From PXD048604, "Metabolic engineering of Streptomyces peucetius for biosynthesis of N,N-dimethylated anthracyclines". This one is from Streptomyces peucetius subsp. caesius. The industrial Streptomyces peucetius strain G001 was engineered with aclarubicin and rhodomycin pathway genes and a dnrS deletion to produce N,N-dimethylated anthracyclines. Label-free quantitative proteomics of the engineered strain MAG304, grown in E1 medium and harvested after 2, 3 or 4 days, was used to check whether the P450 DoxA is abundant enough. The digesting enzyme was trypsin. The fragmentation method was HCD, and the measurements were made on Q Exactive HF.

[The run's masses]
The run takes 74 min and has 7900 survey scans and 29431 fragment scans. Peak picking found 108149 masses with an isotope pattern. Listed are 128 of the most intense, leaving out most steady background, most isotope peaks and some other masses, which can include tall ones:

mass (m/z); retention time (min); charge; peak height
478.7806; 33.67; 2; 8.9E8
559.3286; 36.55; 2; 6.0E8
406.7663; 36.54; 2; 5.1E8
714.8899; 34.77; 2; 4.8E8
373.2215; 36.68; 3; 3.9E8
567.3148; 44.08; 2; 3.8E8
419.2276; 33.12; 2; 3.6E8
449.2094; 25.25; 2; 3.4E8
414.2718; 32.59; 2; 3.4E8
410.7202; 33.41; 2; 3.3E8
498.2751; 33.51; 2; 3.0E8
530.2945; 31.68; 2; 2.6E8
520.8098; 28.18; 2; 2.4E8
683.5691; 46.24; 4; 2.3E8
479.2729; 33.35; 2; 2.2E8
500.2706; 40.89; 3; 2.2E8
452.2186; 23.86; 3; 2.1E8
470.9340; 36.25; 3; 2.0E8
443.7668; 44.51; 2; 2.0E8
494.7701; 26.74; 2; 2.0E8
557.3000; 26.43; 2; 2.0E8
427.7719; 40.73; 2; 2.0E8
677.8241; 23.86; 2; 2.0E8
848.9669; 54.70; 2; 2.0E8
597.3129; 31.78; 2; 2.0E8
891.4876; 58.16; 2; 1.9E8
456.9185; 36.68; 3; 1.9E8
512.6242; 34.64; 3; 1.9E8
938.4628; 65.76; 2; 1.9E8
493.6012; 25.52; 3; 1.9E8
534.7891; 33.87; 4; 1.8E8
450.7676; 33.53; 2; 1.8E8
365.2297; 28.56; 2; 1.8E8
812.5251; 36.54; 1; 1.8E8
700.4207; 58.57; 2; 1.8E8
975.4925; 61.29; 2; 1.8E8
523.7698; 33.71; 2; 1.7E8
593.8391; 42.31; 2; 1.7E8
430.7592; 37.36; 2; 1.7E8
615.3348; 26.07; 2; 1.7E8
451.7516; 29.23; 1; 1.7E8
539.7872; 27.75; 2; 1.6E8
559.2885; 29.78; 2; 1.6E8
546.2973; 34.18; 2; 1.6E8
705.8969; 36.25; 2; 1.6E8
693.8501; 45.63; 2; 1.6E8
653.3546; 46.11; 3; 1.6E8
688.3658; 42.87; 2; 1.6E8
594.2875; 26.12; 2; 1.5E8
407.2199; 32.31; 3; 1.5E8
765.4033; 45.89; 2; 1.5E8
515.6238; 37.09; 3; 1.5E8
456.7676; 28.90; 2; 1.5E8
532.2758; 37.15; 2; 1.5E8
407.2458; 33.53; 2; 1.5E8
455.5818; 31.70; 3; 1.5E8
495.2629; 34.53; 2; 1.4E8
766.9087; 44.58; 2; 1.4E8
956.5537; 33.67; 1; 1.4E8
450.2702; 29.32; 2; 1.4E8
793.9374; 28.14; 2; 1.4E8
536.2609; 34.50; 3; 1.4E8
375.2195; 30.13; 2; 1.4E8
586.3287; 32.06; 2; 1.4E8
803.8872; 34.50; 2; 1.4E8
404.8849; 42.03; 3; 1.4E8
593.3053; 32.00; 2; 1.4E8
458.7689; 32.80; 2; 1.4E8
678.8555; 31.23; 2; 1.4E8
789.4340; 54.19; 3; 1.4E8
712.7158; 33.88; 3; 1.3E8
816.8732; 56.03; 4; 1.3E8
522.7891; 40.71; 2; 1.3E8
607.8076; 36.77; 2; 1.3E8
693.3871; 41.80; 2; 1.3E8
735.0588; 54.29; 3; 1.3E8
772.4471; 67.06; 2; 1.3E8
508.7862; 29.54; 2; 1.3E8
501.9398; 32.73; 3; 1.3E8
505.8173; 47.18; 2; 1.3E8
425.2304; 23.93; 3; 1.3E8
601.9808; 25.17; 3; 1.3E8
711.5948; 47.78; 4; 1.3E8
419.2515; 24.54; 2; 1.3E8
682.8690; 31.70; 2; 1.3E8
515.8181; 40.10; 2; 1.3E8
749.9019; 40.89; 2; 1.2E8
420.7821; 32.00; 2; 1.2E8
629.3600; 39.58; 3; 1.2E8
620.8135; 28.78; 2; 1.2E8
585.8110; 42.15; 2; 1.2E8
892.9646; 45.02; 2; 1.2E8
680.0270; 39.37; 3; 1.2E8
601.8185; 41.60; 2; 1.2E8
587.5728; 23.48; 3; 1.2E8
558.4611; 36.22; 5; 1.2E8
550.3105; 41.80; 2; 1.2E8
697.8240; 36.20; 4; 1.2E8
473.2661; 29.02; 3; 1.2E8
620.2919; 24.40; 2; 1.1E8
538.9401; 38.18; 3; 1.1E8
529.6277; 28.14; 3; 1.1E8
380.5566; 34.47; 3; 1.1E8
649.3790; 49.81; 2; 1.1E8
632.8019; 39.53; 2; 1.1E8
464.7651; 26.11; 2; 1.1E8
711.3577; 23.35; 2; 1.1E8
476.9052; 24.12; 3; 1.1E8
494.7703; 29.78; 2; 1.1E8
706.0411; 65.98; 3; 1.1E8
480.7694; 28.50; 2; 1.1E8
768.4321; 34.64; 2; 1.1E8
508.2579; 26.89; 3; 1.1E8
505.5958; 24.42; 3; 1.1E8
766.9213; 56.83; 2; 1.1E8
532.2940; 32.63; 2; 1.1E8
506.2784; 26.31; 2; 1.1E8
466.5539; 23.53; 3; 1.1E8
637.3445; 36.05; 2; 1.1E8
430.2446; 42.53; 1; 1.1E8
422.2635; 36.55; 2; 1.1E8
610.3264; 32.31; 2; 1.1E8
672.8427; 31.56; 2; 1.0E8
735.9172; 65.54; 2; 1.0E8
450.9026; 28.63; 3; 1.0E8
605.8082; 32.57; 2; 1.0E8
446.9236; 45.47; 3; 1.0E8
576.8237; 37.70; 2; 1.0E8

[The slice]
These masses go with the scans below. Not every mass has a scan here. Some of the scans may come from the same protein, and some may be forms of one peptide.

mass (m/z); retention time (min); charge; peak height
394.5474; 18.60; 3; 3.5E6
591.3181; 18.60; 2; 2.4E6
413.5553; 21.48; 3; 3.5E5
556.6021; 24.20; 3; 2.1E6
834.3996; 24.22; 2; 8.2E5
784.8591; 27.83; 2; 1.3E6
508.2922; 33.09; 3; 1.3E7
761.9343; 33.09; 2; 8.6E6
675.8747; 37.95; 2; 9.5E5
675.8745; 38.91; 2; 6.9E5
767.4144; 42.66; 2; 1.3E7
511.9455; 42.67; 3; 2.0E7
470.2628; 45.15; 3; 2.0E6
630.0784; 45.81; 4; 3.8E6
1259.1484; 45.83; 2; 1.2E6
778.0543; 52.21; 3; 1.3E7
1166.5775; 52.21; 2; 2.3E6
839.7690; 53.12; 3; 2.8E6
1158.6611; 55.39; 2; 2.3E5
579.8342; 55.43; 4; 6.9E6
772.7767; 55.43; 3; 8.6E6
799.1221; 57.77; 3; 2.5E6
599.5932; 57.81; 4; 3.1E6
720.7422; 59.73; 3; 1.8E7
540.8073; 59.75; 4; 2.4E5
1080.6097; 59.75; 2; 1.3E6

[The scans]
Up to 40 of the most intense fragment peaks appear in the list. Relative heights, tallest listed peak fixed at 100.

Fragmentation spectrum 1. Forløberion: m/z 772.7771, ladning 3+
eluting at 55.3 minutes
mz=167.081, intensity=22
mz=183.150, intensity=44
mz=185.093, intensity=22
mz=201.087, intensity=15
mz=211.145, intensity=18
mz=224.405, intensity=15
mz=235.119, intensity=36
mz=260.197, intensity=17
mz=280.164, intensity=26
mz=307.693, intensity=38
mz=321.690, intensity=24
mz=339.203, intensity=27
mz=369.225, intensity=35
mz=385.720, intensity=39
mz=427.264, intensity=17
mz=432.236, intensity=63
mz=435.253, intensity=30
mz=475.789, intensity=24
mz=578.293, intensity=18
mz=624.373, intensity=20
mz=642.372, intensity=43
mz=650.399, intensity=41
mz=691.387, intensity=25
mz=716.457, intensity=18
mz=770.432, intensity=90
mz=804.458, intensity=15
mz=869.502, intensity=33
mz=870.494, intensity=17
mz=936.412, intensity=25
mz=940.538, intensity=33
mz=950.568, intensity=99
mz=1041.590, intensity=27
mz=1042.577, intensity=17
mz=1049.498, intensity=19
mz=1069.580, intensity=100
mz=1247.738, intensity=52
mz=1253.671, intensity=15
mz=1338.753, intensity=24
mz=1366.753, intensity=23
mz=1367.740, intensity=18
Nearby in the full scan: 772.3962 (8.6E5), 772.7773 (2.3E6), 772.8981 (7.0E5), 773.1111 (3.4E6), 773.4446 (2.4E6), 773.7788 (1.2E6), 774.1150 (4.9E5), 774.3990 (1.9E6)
Suggested sequence: RFQPIQVAEPSLPHTIEILK
Estimated probability: 99%
Fragment assignments:
ion	m/z
internal-PS-H2O	167.081
internal-PI-CO	183.150
internal-PS	185.093
internal-AE	201.087
internal-PI	211.145
internal-PH	235.119
y2	260.197
b5++	321.690
internal-QPI	339.203
b6++	385.720
y7++	427.264
b3	432.236
b7++	435.253
y8++	475.789
internal-PHTIE	578.293
y11++	624.373
b5	642.372
y6	716.457
b6	770.432
b7	869.502
b8	940.538
y8	950.568
a9	1041.590
b9	1069.580
y11	1247.738
b11	1253.671
a12	1338.753
b12	1366.753

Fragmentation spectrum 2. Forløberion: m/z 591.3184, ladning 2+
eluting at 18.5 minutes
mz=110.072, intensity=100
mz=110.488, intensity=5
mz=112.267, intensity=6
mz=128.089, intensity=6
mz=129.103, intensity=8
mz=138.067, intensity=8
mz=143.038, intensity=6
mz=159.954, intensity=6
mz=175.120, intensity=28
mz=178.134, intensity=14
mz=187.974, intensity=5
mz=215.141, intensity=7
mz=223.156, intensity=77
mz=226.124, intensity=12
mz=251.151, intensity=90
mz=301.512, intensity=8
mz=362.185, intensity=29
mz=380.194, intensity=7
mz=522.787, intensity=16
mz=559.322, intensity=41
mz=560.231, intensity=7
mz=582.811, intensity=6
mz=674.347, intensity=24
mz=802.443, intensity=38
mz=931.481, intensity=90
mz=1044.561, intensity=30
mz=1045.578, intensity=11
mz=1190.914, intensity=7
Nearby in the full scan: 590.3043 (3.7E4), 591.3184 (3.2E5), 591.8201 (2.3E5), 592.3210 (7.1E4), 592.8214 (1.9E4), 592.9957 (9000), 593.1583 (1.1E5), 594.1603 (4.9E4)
Suggested sequence: HLEKDAALER
Estimated probability: 70%
Other possibilities: HIEKDAALER [25%]
Fragment assignments (first sequence):
ion	m/z
imm(H)	110.072
y1	175.120
a2	223.156
b2	251.151
b3-H2O	362.185
b3	380.194
y9++	522.787
y5	559.322
precursor-NH3++	582.811
y6	674.347
y7	802.443
y8	931.481
y9	1044.561

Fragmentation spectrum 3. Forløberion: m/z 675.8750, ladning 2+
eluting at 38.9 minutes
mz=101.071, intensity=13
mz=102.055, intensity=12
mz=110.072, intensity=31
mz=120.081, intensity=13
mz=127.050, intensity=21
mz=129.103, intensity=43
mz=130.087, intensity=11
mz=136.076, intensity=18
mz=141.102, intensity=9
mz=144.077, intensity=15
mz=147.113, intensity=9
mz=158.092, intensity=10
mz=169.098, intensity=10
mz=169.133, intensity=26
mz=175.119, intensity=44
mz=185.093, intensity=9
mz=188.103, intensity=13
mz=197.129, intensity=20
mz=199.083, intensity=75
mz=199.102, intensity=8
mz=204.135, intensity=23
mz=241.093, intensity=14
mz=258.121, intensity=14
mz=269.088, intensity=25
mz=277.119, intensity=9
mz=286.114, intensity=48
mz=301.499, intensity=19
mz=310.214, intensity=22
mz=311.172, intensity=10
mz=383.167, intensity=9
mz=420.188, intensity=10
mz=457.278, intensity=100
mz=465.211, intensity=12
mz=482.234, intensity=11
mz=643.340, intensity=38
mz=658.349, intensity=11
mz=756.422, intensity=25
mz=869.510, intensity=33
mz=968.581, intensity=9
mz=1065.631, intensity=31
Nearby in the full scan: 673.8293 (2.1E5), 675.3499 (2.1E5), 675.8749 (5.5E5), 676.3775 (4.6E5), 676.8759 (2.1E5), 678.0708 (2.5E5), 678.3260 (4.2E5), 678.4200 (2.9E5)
Suggested sequence: (+57.02)-NNPVLIGEPGVGK
Estimated probability: 60%
Fragment assignments:
ion	m/z
imm(E)	102.055
y1-H2O	129.103
y1-NH3	130.087
a1	144.077
y1	147.113
internal-PV-CO	169.133
internal-PV	197.129
y2	204.135
a2	258.121
b2-NH3	269.088
b2	286.114
internal-PVL	310.214
internal-NPV	311.172
b3	383.167
y5	457.278
b4-NH3	465.211
b4	482.234
y7	643.340
y8	756.422
y9	869.510
y10	968.581
y11	1065.631

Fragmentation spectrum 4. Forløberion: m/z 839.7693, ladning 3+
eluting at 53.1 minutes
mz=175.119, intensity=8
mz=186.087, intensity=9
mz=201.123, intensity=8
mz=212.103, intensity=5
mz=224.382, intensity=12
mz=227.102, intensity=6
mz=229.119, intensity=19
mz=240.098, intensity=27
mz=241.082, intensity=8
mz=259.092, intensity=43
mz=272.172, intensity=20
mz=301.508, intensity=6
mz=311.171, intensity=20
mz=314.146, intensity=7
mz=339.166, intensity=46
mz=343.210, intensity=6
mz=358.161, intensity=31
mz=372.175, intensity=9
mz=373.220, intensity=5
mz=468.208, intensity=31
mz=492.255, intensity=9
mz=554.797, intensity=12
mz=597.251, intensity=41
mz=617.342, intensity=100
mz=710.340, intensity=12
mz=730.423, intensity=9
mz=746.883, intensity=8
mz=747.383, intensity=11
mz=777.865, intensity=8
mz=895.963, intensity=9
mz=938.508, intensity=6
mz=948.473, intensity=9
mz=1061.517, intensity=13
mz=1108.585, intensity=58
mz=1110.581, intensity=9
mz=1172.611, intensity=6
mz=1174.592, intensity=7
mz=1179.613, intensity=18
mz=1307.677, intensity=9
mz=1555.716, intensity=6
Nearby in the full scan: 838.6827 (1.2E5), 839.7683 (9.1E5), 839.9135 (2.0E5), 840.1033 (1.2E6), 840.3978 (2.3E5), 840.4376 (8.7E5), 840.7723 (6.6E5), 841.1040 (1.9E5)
Suggested sequence: QQVEEIIGQGQQAPSGHIPFTPR
Estimated probability: 90%
Fragment assignments:
ion	m/z
y1	175.119
internal-GQ	186.087
internal-VE-CO	201.123
internal-VE	229.119
b2-NH3	240.098
internal-EE-H2O	241.082
internal-EE	259.092
y2	272.172
internal-QGQ	314.146
b3-NH3	339.166
internal-VEE	358.161
internal-EEI	372.175
y3	373.220
b4-NH3	468.208
internal-PSGHI	492.255
y10++	554.797
b5-NH3	597.251
y5	617.342
b6-NH3	710.340
y6	730.423
y14++	746.883
y14++ isotope	747.383
y17++	895.963
y10	1108.585
y11	1179.613
y12	1307.677

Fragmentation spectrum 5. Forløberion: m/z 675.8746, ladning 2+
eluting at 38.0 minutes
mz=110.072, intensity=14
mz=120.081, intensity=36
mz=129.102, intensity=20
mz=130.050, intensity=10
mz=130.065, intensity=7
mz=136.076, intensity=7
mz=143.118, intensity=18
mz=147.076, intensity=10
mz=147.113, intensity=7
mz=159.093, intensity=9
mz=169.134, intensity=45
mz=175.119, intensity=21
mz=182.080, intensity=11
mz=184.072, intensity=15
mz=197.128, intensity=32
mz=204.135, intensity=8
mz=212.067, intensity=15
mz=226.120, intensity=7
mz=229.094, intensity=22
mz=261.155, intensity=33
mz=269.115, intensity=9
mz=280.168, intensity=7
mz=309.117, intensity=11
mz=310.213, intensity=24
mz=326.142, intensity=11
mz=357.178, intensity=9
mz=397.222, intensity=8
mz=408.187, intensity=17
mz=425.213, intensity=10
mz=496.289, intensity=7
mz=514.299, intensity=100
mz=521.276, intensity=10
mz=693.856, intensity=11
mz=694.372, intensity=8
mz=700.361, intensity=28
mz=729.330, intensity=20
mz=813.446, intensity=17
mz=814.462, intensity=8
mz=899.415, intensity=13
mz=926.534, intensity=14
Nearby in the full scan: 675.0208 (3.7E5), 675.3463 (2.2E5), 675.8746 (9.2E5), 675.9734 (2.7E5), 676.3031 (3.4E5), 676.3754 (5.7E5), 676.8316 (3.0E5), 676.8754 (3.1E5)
Suggested sequence: NNPVLIGEPGVGK(+57.02)
Estimated probability: 25%
Fragment assignments:
ion	m/z
internal-PV-CO	169.134
internal-PV	197.128
y1	204.135
b2-NH3	212.067
b2	229.094
y2	261.155
b3-NH3	309.117
internal-PVL	310.213
b3	326.142
a4	397.222
b4-NH3	408.187
b4	425.213
y5	514.299
b5-NH3	521.276
y7	700.361
y8	813.446
y9	926.534

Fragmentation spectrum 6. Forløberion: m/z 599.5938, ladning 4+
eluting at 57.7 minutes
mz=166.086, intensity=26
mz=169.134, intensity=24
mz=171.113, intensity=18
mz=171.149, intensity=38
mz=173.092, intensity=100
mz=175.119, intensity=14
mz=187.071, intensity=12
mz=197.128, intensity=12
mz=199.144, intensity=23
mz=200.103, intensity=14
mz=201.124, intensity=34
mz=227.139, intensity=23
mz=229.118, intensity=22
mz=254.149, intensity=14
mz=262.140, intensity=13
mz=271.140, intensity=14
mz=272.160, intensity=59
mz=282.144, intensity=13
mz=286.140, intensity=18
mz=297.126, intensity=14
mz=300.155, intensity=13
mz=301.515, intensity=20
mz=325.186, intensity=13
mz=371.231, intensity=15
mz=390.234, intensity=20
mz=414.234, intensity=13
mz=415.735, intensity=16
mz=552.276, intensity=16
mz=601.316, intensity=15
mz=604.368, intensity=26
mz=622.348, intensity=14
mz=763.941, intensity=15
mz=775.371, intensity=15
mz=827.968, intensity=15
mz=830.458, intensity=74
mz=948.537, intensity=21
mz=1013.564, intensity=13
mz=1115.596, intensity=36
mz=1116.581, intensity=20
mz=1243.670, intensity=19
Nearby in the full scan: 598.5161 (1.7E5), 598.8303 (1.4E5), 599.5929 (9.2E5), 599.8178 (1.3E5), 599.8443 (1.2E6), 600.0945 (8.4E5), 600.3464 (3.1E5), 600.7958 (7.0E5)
Suggested sequence: TAVVEGLAQAIVKGEVPETLKDK
Estimated probability: 99%
Fragment assignments:
ion	m/z
internal-VP-CO	169.134
internal-AV	171.113
internal-VV-CO	171.149
b2	173.092
internal-EG	187.071
internal-VP	197.128
internal-VV	199.144
internal-AQ	200.103
internal-VE-CO	201.124
internal-VE	229.118
b3-H2O	254.149
y2	262.140
internal-AQA	271.140
b3	272.160
internal-EGL-H2O	282.144
internal-VEG	286.140
internal-EGL	300.155
b4	371.231
y3	390.234
internal-VKGE	414.234
y7++	415.735
y5	604.368
y11++	622.348
y14++	763.941
y15++	827.968
y7	830.458
y18++	948.537
y10	1115.596
y11	1243.670

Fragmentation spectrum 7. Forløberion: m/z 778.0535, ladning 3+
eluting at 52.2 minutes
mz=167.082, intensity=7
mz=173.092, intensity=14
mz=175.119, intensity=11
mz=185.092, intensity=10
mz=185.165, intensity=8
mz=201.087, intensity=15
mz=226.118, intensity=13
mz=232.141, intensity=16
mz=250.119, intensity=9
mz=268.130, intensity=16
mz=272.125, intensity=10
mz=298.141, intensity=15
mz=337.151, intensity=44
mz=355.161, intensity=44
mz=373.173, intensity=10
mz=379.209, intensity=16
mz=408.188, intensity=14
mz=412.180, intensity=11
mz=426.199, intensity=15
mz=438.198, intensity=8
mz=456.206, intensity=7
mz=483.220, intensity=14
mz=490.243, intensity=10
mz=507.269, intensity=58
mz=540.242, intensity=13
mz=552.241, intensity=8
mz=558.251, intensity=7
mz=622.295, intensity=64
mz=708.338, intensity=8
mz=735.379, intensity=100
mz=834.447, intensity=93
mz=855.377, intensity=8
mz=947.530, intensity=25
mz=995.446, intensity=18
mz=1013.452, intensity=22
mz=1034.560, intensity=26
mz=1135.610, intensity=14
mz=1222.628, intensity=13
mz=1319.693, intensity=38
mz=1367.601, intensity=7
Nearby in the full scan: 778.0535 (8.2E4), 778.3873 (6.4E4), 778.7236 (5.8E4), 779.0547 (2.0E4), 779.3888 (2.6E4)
Suggested sequence: EAATAGGPAEGTPSTSLVLDQFGR
Estimated probability: 98%
Fragment assignments:
ion	m/z
internal-PS-H2O	167.082
a2	173.092
y1	175.119
internal-PS	185.092
b2	201.087
internal-GPA	226.118
y2	232.141
b3	272.125
internal-PAE	298.141
b4-H2O	355.161
b4	373.173
y3	379.209
b5-H2O	426.199
internal-PAEGT	456.206
b6-H2O	483.220
y4-NH3	490.243
y4	507.269
b7-H2O	540.242
b7	558.251
y5	622.295
b9-H2O	708.338
y6	735.379
y7	834.447
b10	855.377
y8	947.530
b12-H2O	995.446
b12	1013.452
y9	1034.560
y10	1135.610
y12	1319.693
b16-H2O	1367.601

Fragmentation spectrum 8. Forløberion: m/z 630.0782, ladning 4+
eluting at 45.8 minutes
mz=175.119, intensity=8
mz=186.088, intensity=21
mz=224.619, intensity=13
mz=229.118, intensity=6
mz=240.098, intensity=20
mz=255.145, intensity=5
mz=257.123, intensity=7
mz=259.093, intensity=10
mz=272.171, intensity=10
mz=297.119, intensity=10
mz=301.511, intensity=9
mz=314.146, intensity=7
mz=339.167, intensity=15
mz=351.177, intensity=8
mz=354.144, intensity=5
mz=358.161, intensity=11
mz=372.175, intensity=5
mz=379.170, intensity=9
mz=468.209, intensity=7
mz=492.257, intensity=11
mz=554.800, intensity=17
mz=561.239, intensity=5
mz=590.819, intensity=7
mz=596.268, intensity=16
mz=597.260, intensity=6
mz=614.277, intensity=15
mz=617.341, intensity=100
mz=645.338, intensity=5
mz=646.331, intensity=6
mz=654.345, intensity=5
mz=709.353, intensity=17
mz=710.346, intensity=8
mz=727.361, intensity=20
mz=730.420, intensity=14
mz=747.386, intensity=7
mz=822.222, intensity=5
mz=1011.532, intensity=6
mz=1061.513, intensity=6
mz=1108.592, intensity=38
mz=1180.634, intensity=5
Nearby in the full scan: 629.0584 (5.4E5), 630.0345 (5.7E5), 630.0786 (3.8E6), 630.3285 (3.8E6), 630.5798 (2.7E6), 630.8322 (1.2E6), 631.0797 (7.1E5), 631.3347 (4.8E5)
Same neutral mass as scan 4, in a different charge state, but 7 min earlier. Shared peaks include that scan's y1, y2, y5, y6, y10 and y10++.
Suggested sequence: QQVEEIIGQGQQAPSGHIPFTPR
Estimated probability: 90%
Fragment assignments:
ion	m/z
y1	175.119
internal-GQ	186.088
internal-VE	229.118
b2-NH3	240.098
y2-NH3	255.145
b2	257.123
internal-EE	259.093
y2	272.171
internal-QGQ	314.146
b3-NH3	339.167
internal-VEE	358.161
internal-EEI	372.175
internal-PSGH	379.170
b4-NH3	468.209
internal-PSGHI	492.257
y10++	554.800
b5-H2O	596.268
b5-NH3	597.260
b5	614.277
y5	617.341
y12-H2O++	645.338
y12++	654.345
b6-H2O	709.353
b6-NH3	710.346
b6	727.361
y6	730.420
y9	1011.532
y10	1108.592

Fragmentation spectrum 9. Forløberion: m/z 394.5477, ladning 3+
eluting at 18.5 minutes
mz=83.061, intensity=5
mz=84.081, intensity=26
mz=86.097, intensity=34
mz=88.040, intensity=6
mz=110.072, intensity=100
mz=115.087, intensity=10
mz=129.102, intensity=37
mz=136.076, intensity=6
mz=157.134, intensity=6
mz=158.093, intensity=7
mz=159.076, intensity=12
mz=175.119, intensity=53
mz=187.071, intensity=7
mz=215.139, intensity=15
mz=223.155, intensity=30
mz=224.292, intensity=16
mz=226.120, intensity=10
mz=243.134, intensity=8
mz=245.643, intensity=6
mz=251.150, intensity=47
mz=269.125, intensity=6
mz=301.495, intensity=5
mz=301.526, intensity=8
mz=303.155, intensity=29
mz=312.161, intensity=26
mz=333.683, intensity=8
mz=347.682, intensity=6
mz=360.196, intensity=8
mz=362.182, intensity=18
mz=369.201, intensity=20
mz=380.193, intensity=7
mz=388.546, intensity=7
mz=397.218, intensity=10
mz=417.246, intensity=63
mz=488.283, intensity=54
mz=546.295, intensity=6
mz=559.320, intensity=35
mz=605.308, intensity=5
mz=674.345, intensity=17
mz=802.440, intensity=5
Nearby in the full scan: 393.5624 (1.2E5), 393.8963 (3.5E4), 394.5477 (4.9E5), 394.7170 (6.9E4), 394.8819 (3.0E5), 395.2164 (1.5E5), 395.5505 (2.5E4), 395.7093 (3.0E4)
Suggested sequence: HLEKDAALER
Estimated probability: 70%
Other possibilities: HIEKDAALER [25%]
Fragment assignments (first sequence):
ion	m/z
imm(K-NH3)	84.081
imm(L/I)	86.097
imm(D)	88.040
imm(H)	110.072
y1-NH3	158.093
internal-DA-CO	159.076
y1	175.119
internal-DA	187.071
internal-LE-CO	215.139
a2	223.155
internal-LE	243.134
b4-H2O++	245.643
b2	251.150
b5-H2O++	303.155
b5++	312.161
b6++	347.682
b3-H2O	362.182
b3	380.193
precursor-H2O+++	388.546
y3	417.246
y4	488.283
y5	559.320
b5-H2O	605.308
y6	674.345
y7	802.440

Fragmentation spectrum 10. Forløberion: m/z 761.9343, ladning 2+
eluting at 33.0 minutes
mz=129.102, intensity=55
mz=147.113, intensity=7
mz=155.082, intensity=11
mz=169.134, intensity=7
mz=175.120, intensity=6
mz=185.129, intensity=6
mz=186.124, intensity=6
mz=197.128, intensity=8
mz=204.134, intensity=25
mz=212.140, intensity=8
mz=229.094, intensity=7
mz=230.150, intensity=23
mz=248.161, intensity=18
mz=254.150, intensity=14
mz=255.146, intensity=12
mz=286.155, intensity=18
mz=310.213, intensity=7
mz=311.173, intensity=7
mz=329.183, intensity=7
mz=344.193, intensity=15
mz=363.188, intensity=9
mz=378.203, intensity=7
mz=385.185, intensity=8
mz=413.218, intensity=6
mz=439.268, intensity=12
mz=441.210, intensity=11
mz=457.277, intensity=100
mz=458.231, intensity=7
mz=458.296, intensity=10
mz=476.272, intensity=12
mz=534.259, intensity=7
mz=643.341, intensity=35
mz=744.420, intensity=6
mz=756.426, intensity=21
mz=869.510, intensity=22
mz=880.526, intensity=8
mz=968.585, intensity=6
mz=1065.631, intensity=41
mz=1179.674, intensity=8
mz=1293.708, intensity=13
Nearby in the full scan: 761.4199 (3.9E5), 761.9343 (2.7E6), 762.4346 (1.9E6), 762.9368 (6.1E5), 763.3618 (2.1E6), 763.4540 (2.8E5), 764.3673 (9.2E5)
Suggested sequence: TKNNPVLIGEPGVGK
Estimated probability: 99%
Fragment assignments:
ion	m/z
y1-H2O	129.102
y1	147.113
internal-PG	155.082
internal-PV-CO	169.134
y2-H2O	186.124
internal-PV	197.128
y2	204.134
b2-H2O	212.140
internal-NN	229.094
b2	230.150
internal-PGV	254.150
internal-PVL	310.213
internal-NPV	311.173
b3	344.193
b4-NH3	441.210
y5	457.277
y7	643.341
y8	756.426
y9	869.510
b8	880.526
y10	968.585
y11	1065.631
y12	1179.674
y13	1293.708

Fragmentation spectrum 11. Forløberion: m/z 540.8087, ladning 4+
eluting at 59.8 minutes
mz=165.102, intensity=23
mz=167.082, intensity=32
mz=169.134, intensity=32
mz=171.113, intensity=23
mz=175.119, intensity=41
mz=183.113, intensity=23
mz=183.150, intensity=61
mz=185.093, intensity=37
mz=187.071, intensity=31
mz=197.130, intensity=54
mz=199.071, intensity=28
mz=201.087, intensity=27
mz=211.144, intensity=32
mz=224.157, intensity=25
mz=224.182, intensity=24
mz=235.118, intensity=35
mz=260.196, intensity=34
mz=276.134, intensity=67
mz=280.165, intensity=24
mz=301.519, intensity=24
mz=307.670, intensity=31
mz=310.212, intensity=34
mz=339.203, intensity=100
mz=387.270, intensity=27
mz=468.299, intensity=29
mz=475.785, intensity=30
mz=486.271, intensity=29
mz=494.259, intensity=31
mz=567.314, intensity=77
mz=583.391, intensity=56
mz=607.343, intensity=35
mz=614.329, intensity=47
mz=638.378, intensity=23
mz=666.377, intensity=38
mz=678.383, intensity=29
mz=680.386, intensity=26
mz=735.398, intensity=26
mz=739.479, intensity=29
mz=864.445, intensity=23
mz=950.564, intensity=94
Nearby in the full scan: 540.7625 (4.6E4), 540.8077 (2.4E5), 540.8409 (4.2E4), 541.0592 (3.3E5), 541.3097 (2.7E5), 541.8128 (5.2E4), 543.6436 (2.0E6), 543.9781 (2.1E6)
Relative to scan 1, this peptide measures about 156.10 Da lighter. The peaks in common include that scan's y2, y8 and y8++. Shifted by that mass: scan 1's b3 to 276.134 (b2 here), b5 to 486.271 (b4 here), b6 to 614.329 (b5 here).
Suggested sequence: FQPIQVAEPSLPHTIEILK
Estimated probability: 90%
Fragment assignments:
ion	m/z
y2	260.196
b2	276.134
internal-QPI	339.203
y8++	475.785
b4	486.271
b5	614.329
y8	950.564

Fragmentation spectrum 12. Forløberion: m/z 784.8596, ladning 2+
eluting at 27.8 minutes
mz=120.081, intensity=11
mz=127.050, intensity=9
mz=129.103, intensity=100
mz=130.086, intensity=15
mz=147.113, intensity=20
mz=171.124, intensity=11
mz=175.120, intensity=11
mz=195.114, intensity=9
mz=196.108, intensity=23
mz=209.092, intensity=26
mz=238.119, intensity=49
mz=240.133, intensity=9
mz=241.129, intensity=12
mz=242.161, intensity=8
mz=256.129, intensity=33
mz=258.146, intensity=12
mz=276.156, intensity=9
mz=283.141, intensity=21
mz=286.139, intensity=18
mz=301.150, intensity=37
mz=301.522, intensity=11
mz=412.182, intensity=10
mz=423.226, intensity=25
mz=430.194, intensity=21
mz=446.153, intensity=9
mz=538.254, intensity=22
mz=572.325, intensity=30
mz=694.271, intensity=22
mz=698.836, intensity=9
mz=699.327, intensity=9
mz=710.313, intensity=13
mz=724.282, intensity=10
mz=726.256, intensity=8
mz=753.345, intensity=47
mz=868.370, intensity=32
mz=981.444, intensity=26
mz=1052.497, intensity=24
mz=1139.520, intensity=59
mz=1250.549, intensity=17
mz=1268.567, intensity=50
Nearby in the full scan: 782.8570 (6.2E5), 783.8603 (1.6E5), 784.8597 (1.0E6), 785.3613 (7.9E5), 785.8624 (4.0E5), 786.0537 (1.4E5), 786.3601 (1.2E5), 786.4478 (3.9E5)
Suggested sequence: (+57.02)-DKESAIDSQDFEK
Estimated probability: 80%
Fragment assignments:
ion	m/z
imm(F)	120.081
y1-H2O	129.103
y1-NH3	130.086
y1	147.113
y2-H2O	258.146
y2	276.156
b2-H2O	283.141
b2	301.150
b3-H2O	412.182
y3	423.226
b3	430.194
internal-DSQD	446.153
y4	538.254
y12++	698.836
y6	753.345
y7	868.370
y8	981.444
y9	1052.497
y10	1139.520
y11-H2O	1250.549
y11	1268.567

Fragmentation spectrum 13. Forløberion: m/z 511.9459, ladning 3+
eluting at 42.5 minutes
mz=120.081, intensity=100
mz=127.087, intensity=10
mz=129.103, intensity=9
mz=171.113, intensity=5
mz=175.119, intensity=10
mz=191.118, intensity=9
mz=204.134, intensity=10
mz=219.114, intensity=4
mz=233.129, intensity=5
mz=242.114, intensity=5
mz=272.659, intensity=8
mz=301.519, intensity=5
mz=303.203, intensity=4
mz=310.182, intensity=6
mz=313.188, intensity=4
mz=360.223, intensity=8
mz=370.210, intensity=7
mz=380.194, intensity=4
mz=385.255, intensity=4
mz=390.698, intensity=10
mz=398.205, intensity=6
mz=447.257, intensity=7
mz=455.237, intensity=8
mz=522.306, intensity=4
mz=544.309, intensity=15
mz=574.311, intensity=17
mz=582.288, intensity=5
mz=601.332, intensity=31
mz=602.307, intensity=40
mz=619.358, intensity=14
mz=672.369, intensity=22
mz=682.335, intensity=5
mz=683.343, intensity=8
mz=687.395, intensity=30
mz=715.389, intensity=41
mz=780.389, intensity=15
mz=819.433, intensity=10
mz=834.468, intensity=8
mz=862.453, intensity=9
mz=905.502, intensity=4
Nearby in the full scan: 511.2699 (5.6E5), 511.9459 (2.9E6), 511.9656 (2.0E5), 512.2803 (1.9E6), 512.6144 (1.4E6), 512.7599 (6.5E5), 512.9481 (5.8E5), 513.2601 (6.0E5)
Suggested sequence: RPGGSFIFAGPSGVGK
Estimated probability: 99%
Fragment assignments:
ion	m/z
imm(F)	120.081
y1-H2O	129.103
y2	204.134
b5-H2O++	219.114
internal-GPS	242.114
y6++	272.659
y3	303.203
y4	360.223
internal-PSGVG	398.205
y5	447.257
b5	455.237
y6	544.309
a6	574.311
y7	601.332
b6	602.307
y8	672.369
a7	687.395
b7	715.389
y9	819.433
a8	834.468
b8	862.453

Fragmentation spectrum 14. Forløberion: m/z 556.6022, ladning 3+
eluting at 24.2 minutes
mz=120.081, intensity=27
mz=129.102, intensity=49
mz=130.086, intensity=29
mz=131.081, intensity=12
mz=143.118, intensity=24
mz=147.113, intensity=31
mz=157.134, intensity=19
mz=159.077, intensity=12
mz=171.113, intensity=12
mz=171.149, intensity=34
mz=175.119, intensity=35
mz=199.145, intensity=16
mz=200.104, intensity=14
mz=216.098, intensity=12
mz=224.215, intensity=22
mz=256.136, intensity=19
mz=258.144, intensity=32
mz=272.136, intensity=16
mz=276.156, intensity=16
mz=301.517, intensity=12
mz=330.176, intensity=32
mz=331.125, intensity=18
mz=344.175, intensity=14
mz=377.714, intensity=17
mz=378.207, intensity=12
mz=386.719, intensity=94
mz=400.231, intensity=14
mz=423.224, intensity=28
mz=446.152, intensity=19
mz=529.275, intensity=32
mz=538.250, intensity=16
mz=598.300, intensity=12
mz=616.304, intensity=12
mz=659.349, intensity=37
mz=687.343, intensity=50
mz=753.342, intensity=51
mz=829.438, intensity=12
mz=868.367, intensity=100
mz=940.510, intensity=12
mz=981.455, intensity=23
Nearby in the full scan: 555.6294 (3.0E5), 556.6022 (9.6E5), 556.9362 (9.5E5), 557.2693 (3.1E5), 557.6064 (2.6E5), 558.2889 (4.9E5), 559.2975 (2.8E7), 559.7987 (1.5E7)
Suggested sequence: RDKESAIDSQDFEK
Estimated probability: 99%
Fragment assignments:
ion	m/z
imm(F)	120.081
y1-H2O	129.102
y1-NH3	130.086
internal-SA-CO	131.081
y1	147.113
internal-SA	159.077
internal-SQ	216.098
b4-H2O++	256.136
y2-H2O	258.144
b2	272.136
y2	276.156
internal-DSQ	331.125
b6++	344.175
b3	400.231
y3	423.224
internal-DSQD	446.152
b4	529.275
y4	538.250
b5-H2O	598.300
b5	616.304
a6	659.349
b6	687.343
y6	753.342
y7	868.367
y8	981.455

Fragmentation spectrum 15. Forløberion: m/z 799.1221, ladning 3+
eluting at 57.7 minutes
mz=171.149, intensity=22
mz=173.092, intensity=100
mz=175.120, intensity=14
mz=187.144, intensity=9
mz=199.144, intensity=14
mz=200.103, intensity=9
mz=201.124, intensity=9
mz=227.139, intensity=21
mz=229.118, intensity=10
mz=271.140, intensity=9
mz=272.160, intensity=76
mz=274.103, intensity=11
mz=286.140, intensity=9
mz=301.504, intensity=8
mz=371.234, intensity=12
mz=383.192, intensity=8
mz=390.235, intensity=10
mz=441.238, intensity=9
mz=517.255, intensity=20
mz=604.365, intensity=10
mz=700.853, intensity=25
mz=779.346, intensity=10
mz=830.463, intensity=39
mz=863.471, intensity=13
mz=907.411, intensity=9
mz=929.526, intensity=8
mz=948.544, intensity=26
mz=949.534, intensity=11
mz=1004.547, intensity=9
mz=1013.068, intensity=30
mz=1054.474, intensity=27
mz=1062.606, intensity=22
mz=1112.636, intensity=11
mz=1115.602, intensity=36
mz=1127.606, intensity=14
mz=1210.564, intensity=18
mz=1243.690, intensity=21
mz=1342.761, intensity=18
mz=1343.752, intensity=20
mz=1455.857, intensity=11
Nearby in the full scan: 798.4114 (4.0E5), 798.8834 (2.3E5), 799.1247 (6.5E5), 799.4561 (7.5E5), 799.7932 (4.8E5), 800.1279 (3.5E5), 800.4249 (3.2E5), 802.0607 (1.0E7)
The same neutral mass as scan 6, in a different charge state and at about the same time. The peaks in common include scan 6's b3, b4, y3, y5, y7, y10, y11 and y18++.
Suggested sequence: TAVVEGLAQAIVKGEVPETLKDK
Estimated probability: 99%
Fragment assignments:
ion	m/z
internal-VV-CO	171.149
b2	173.092
internal-VV	199.144
internal-AQ	200.103
internal-VE-CO	201.124
internal-VE	229.118
internal-AQA	271.140
b3	272.160
internal-VEG	286.140
b4	371.234
internal-GEVP	383.192
y3	390.235
internal-PETL	441.238
y5	604.365
y7	830.463
y8	929.526
y18++	948.544
y19-NH3++	1004.547
y19++	1013.068
y20++	1062.606
y10	1115.602
y11	1243.690
y12	1342.761
y13	1455.857

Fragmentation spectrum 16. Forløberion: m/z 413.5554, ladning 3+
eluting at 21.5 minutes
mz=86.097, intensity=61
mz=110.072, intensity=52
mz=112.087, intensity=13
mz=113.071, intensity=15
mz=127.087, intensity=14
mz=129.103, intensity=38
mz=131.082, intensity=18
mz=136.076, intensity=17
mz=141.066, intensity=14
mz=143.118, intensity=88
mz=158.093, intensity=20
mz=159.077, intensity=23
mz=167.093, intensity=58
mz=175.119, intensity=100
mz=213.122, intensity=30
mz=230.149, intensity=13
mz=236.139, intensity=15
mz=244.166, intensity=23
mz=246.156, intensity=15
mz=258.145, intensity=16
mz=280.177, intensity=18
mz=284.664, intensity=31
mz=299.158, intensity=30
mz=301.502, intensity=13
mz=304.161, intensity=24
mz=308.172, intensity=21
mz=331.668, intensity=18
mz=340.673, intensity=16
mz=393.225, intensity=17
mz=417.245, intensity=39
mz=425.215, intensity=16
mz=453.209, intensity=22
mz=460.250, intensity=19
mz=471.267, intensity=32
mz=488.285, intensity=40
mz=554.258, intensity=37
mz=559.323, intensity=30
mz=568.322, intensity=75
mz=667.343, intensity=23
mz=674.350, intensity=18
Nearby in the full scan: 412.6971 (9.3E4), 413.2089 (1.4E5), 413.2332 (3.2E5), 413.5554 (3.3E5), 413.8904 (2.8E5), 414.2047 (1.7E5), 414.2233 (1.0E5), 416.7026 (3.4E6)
Suggested sequence: H(+57.02)LEKDAALER
Estimated probability: 35%
Other possibilities: (+57.02)-HLEKDAALER [35%]
Fragment assignments (first sequence):
ion	m/z
imm(L/I)	86.097
imm(H)	110.072
imm(R-NH3)	112.087
y1-NH3	158.093
a1	167.093
y1	175.119
internal-EK-CO	230.149
internal-EK	258.145
a2	280.177
y2	304.161
b2	308.172
b5-H2O++	331.668
b5++	340.673
y3	417.245
y4	488.285
y5	559.323
y6	674.350

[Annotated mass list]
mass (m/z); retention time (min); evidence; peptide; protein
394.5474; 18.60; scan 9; HLEKDAALER (I or L uncertain); ATP-dependent Clp protease ATP-binding subunit (A0ABY6ICN5)
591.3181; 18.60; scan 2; HLEKDAALER (I or L uncertain); ATP-dependent Clp protease ATP-binding subunit (A0ABY6ICN5)
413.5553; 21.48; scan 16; H(+57.02)LEKDAALER (only a guess); ATP-dependent Clp protease ATP-binding subunit (A0ABY6ICN5), if the peptide is right
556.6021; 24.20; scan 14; RDKESAIDSQDFEK; ATP-dependent Clp protease ATP-binding subunit (A0ABY6ICN5)
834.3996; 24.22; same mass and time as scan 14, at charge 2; RDKESAIDSQDFEK; ATP-dependent Clp protease ATP-binding subunit (A0ABY6ICN5)
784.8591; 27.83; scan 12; (+57.02)-DKESAIDSQDFEK (uncertain); ATP-dependent Clp protease ATP-binding subunit (A0ABY6ICN5), if the peptide is right
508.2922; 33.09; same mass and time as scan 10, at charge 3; TKNNPVLIGEPGVGK; ATP-dependent Clp protease ATP-binding subunit (A0ABY6ICN5)
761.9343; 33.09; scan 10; TKNNPVLIGEPGVGK; ATP-dependent Clp protease ATP-binding subunit (A0ABY6ICN5)
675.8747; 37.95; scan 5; NNPVLIGEPGVGK(+57.02) (only a guess); ATP-dependent Clp protease ATP-binding subunit (A0ABY6ICN5), if the peptide is right
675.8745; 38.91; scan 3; (+57.02)-NNPVLIGEPGVGK (uncertain); ATP-dependent Clp protease ATP-binding subunit (A0ABY6ICN5), if the peptide is right
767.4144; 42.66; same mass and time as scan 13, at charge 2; RPGGSFIFAGPSGVGK; ATP-dependent Clp protease ATP-binding subunit (A0ABY6ICN5)
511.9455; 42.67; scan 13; RPGGSFIFAGPSGVGK; ATP-dependent Clp protease ATP-binding subunit (A0ABY6ICN5)
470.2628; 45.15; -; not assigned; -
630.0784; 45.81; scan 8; QQVEEIIGQGQQAPSGHIPFTPR; ATP-dependent Clp protease ATP-binding subunit (A0ABY6ICN5)
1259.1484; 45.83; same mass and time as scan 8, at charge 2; QQVEEIIGQGQQAPSGHIPFTPR; ATP-dependent Clp protease ATP-binding subunit (A0ABY6ICN5)
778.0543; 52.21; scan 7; EAATAGGPAEGTPSTSLVLDQFGR; ATP-dependent Clp protease ATP-binding subunit (A0ABY6ICN5)
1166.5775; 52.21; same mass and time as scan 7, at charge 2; EAATAGGPAEGTPSTSLVLDQFGR; ATP-dependent Clp protease ATP-binding subunit (A0ABY6ICN5)
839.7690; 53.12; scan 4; QQVEEIIGQGQQAPSGHIPFTPR; ATP-dependent Clp protease ATP-binding subunit (A0ABY6ICN5)
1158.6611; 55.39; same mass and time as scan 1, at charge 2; RFQPIQVAEPSLPHTIEILK; ATP-dependent Clp protease ATP-binding subunit (A0ABY6ICN5)
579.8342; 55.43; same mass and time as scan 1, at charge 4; RFQPIQVAEPSLPHTIEILK; ATP-dependent Clp protease ATP-binding subunit (A0ABY6ICN5)
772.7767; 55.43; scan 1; RFQPIQVAEPSLPHTIEILK; ATP-dependent Clp protease ATP-binding subunit (A0ABY6ICN5)
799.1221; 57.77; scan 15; TAVVEGLAQAIVKGEVPETLKDK; ATP-dependent Clp protease ATP-binding subunit (A0ABY6ICN5)
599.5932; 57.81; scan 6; TAVVEGLAQAIVKGEVPETLKDK; ATP-dependent Clp protease ATP-binding subunit (A0ABY6ICN5)
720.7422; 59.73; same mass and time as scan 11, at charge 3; FQPIQVAEPSLPHTIEILK; ATP-dependent Clp protease ATP-binding subunit (A0ABY6ICN5)
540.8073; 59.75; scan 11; FQPIQVAEPSLPHTIEILK; ATP-dependent Clp protease ATP-binding subunit (A0ABY6ICN5)
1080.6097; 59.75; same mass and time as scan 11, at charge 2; FQPIQVAEPSLPHTIEILK; ATP-dependent Clp protease ATP-binding subunit (A0ABY6ICN5)

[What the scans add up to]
- Scans 1, 2, 4, 6, 7, 8, 9, 10, 11, 13, 14 and 15: 9 peptides of ATP-dependent Clp protease ATP-binding subunit (OGH68_20580, A0ABY6ICN5). These scans cover residues 61-83, 149-172, 204-241, 327-356, 429-442 and 540-555 of its 841 residues. Scans 3, 5, 12 and 16 may belong here too.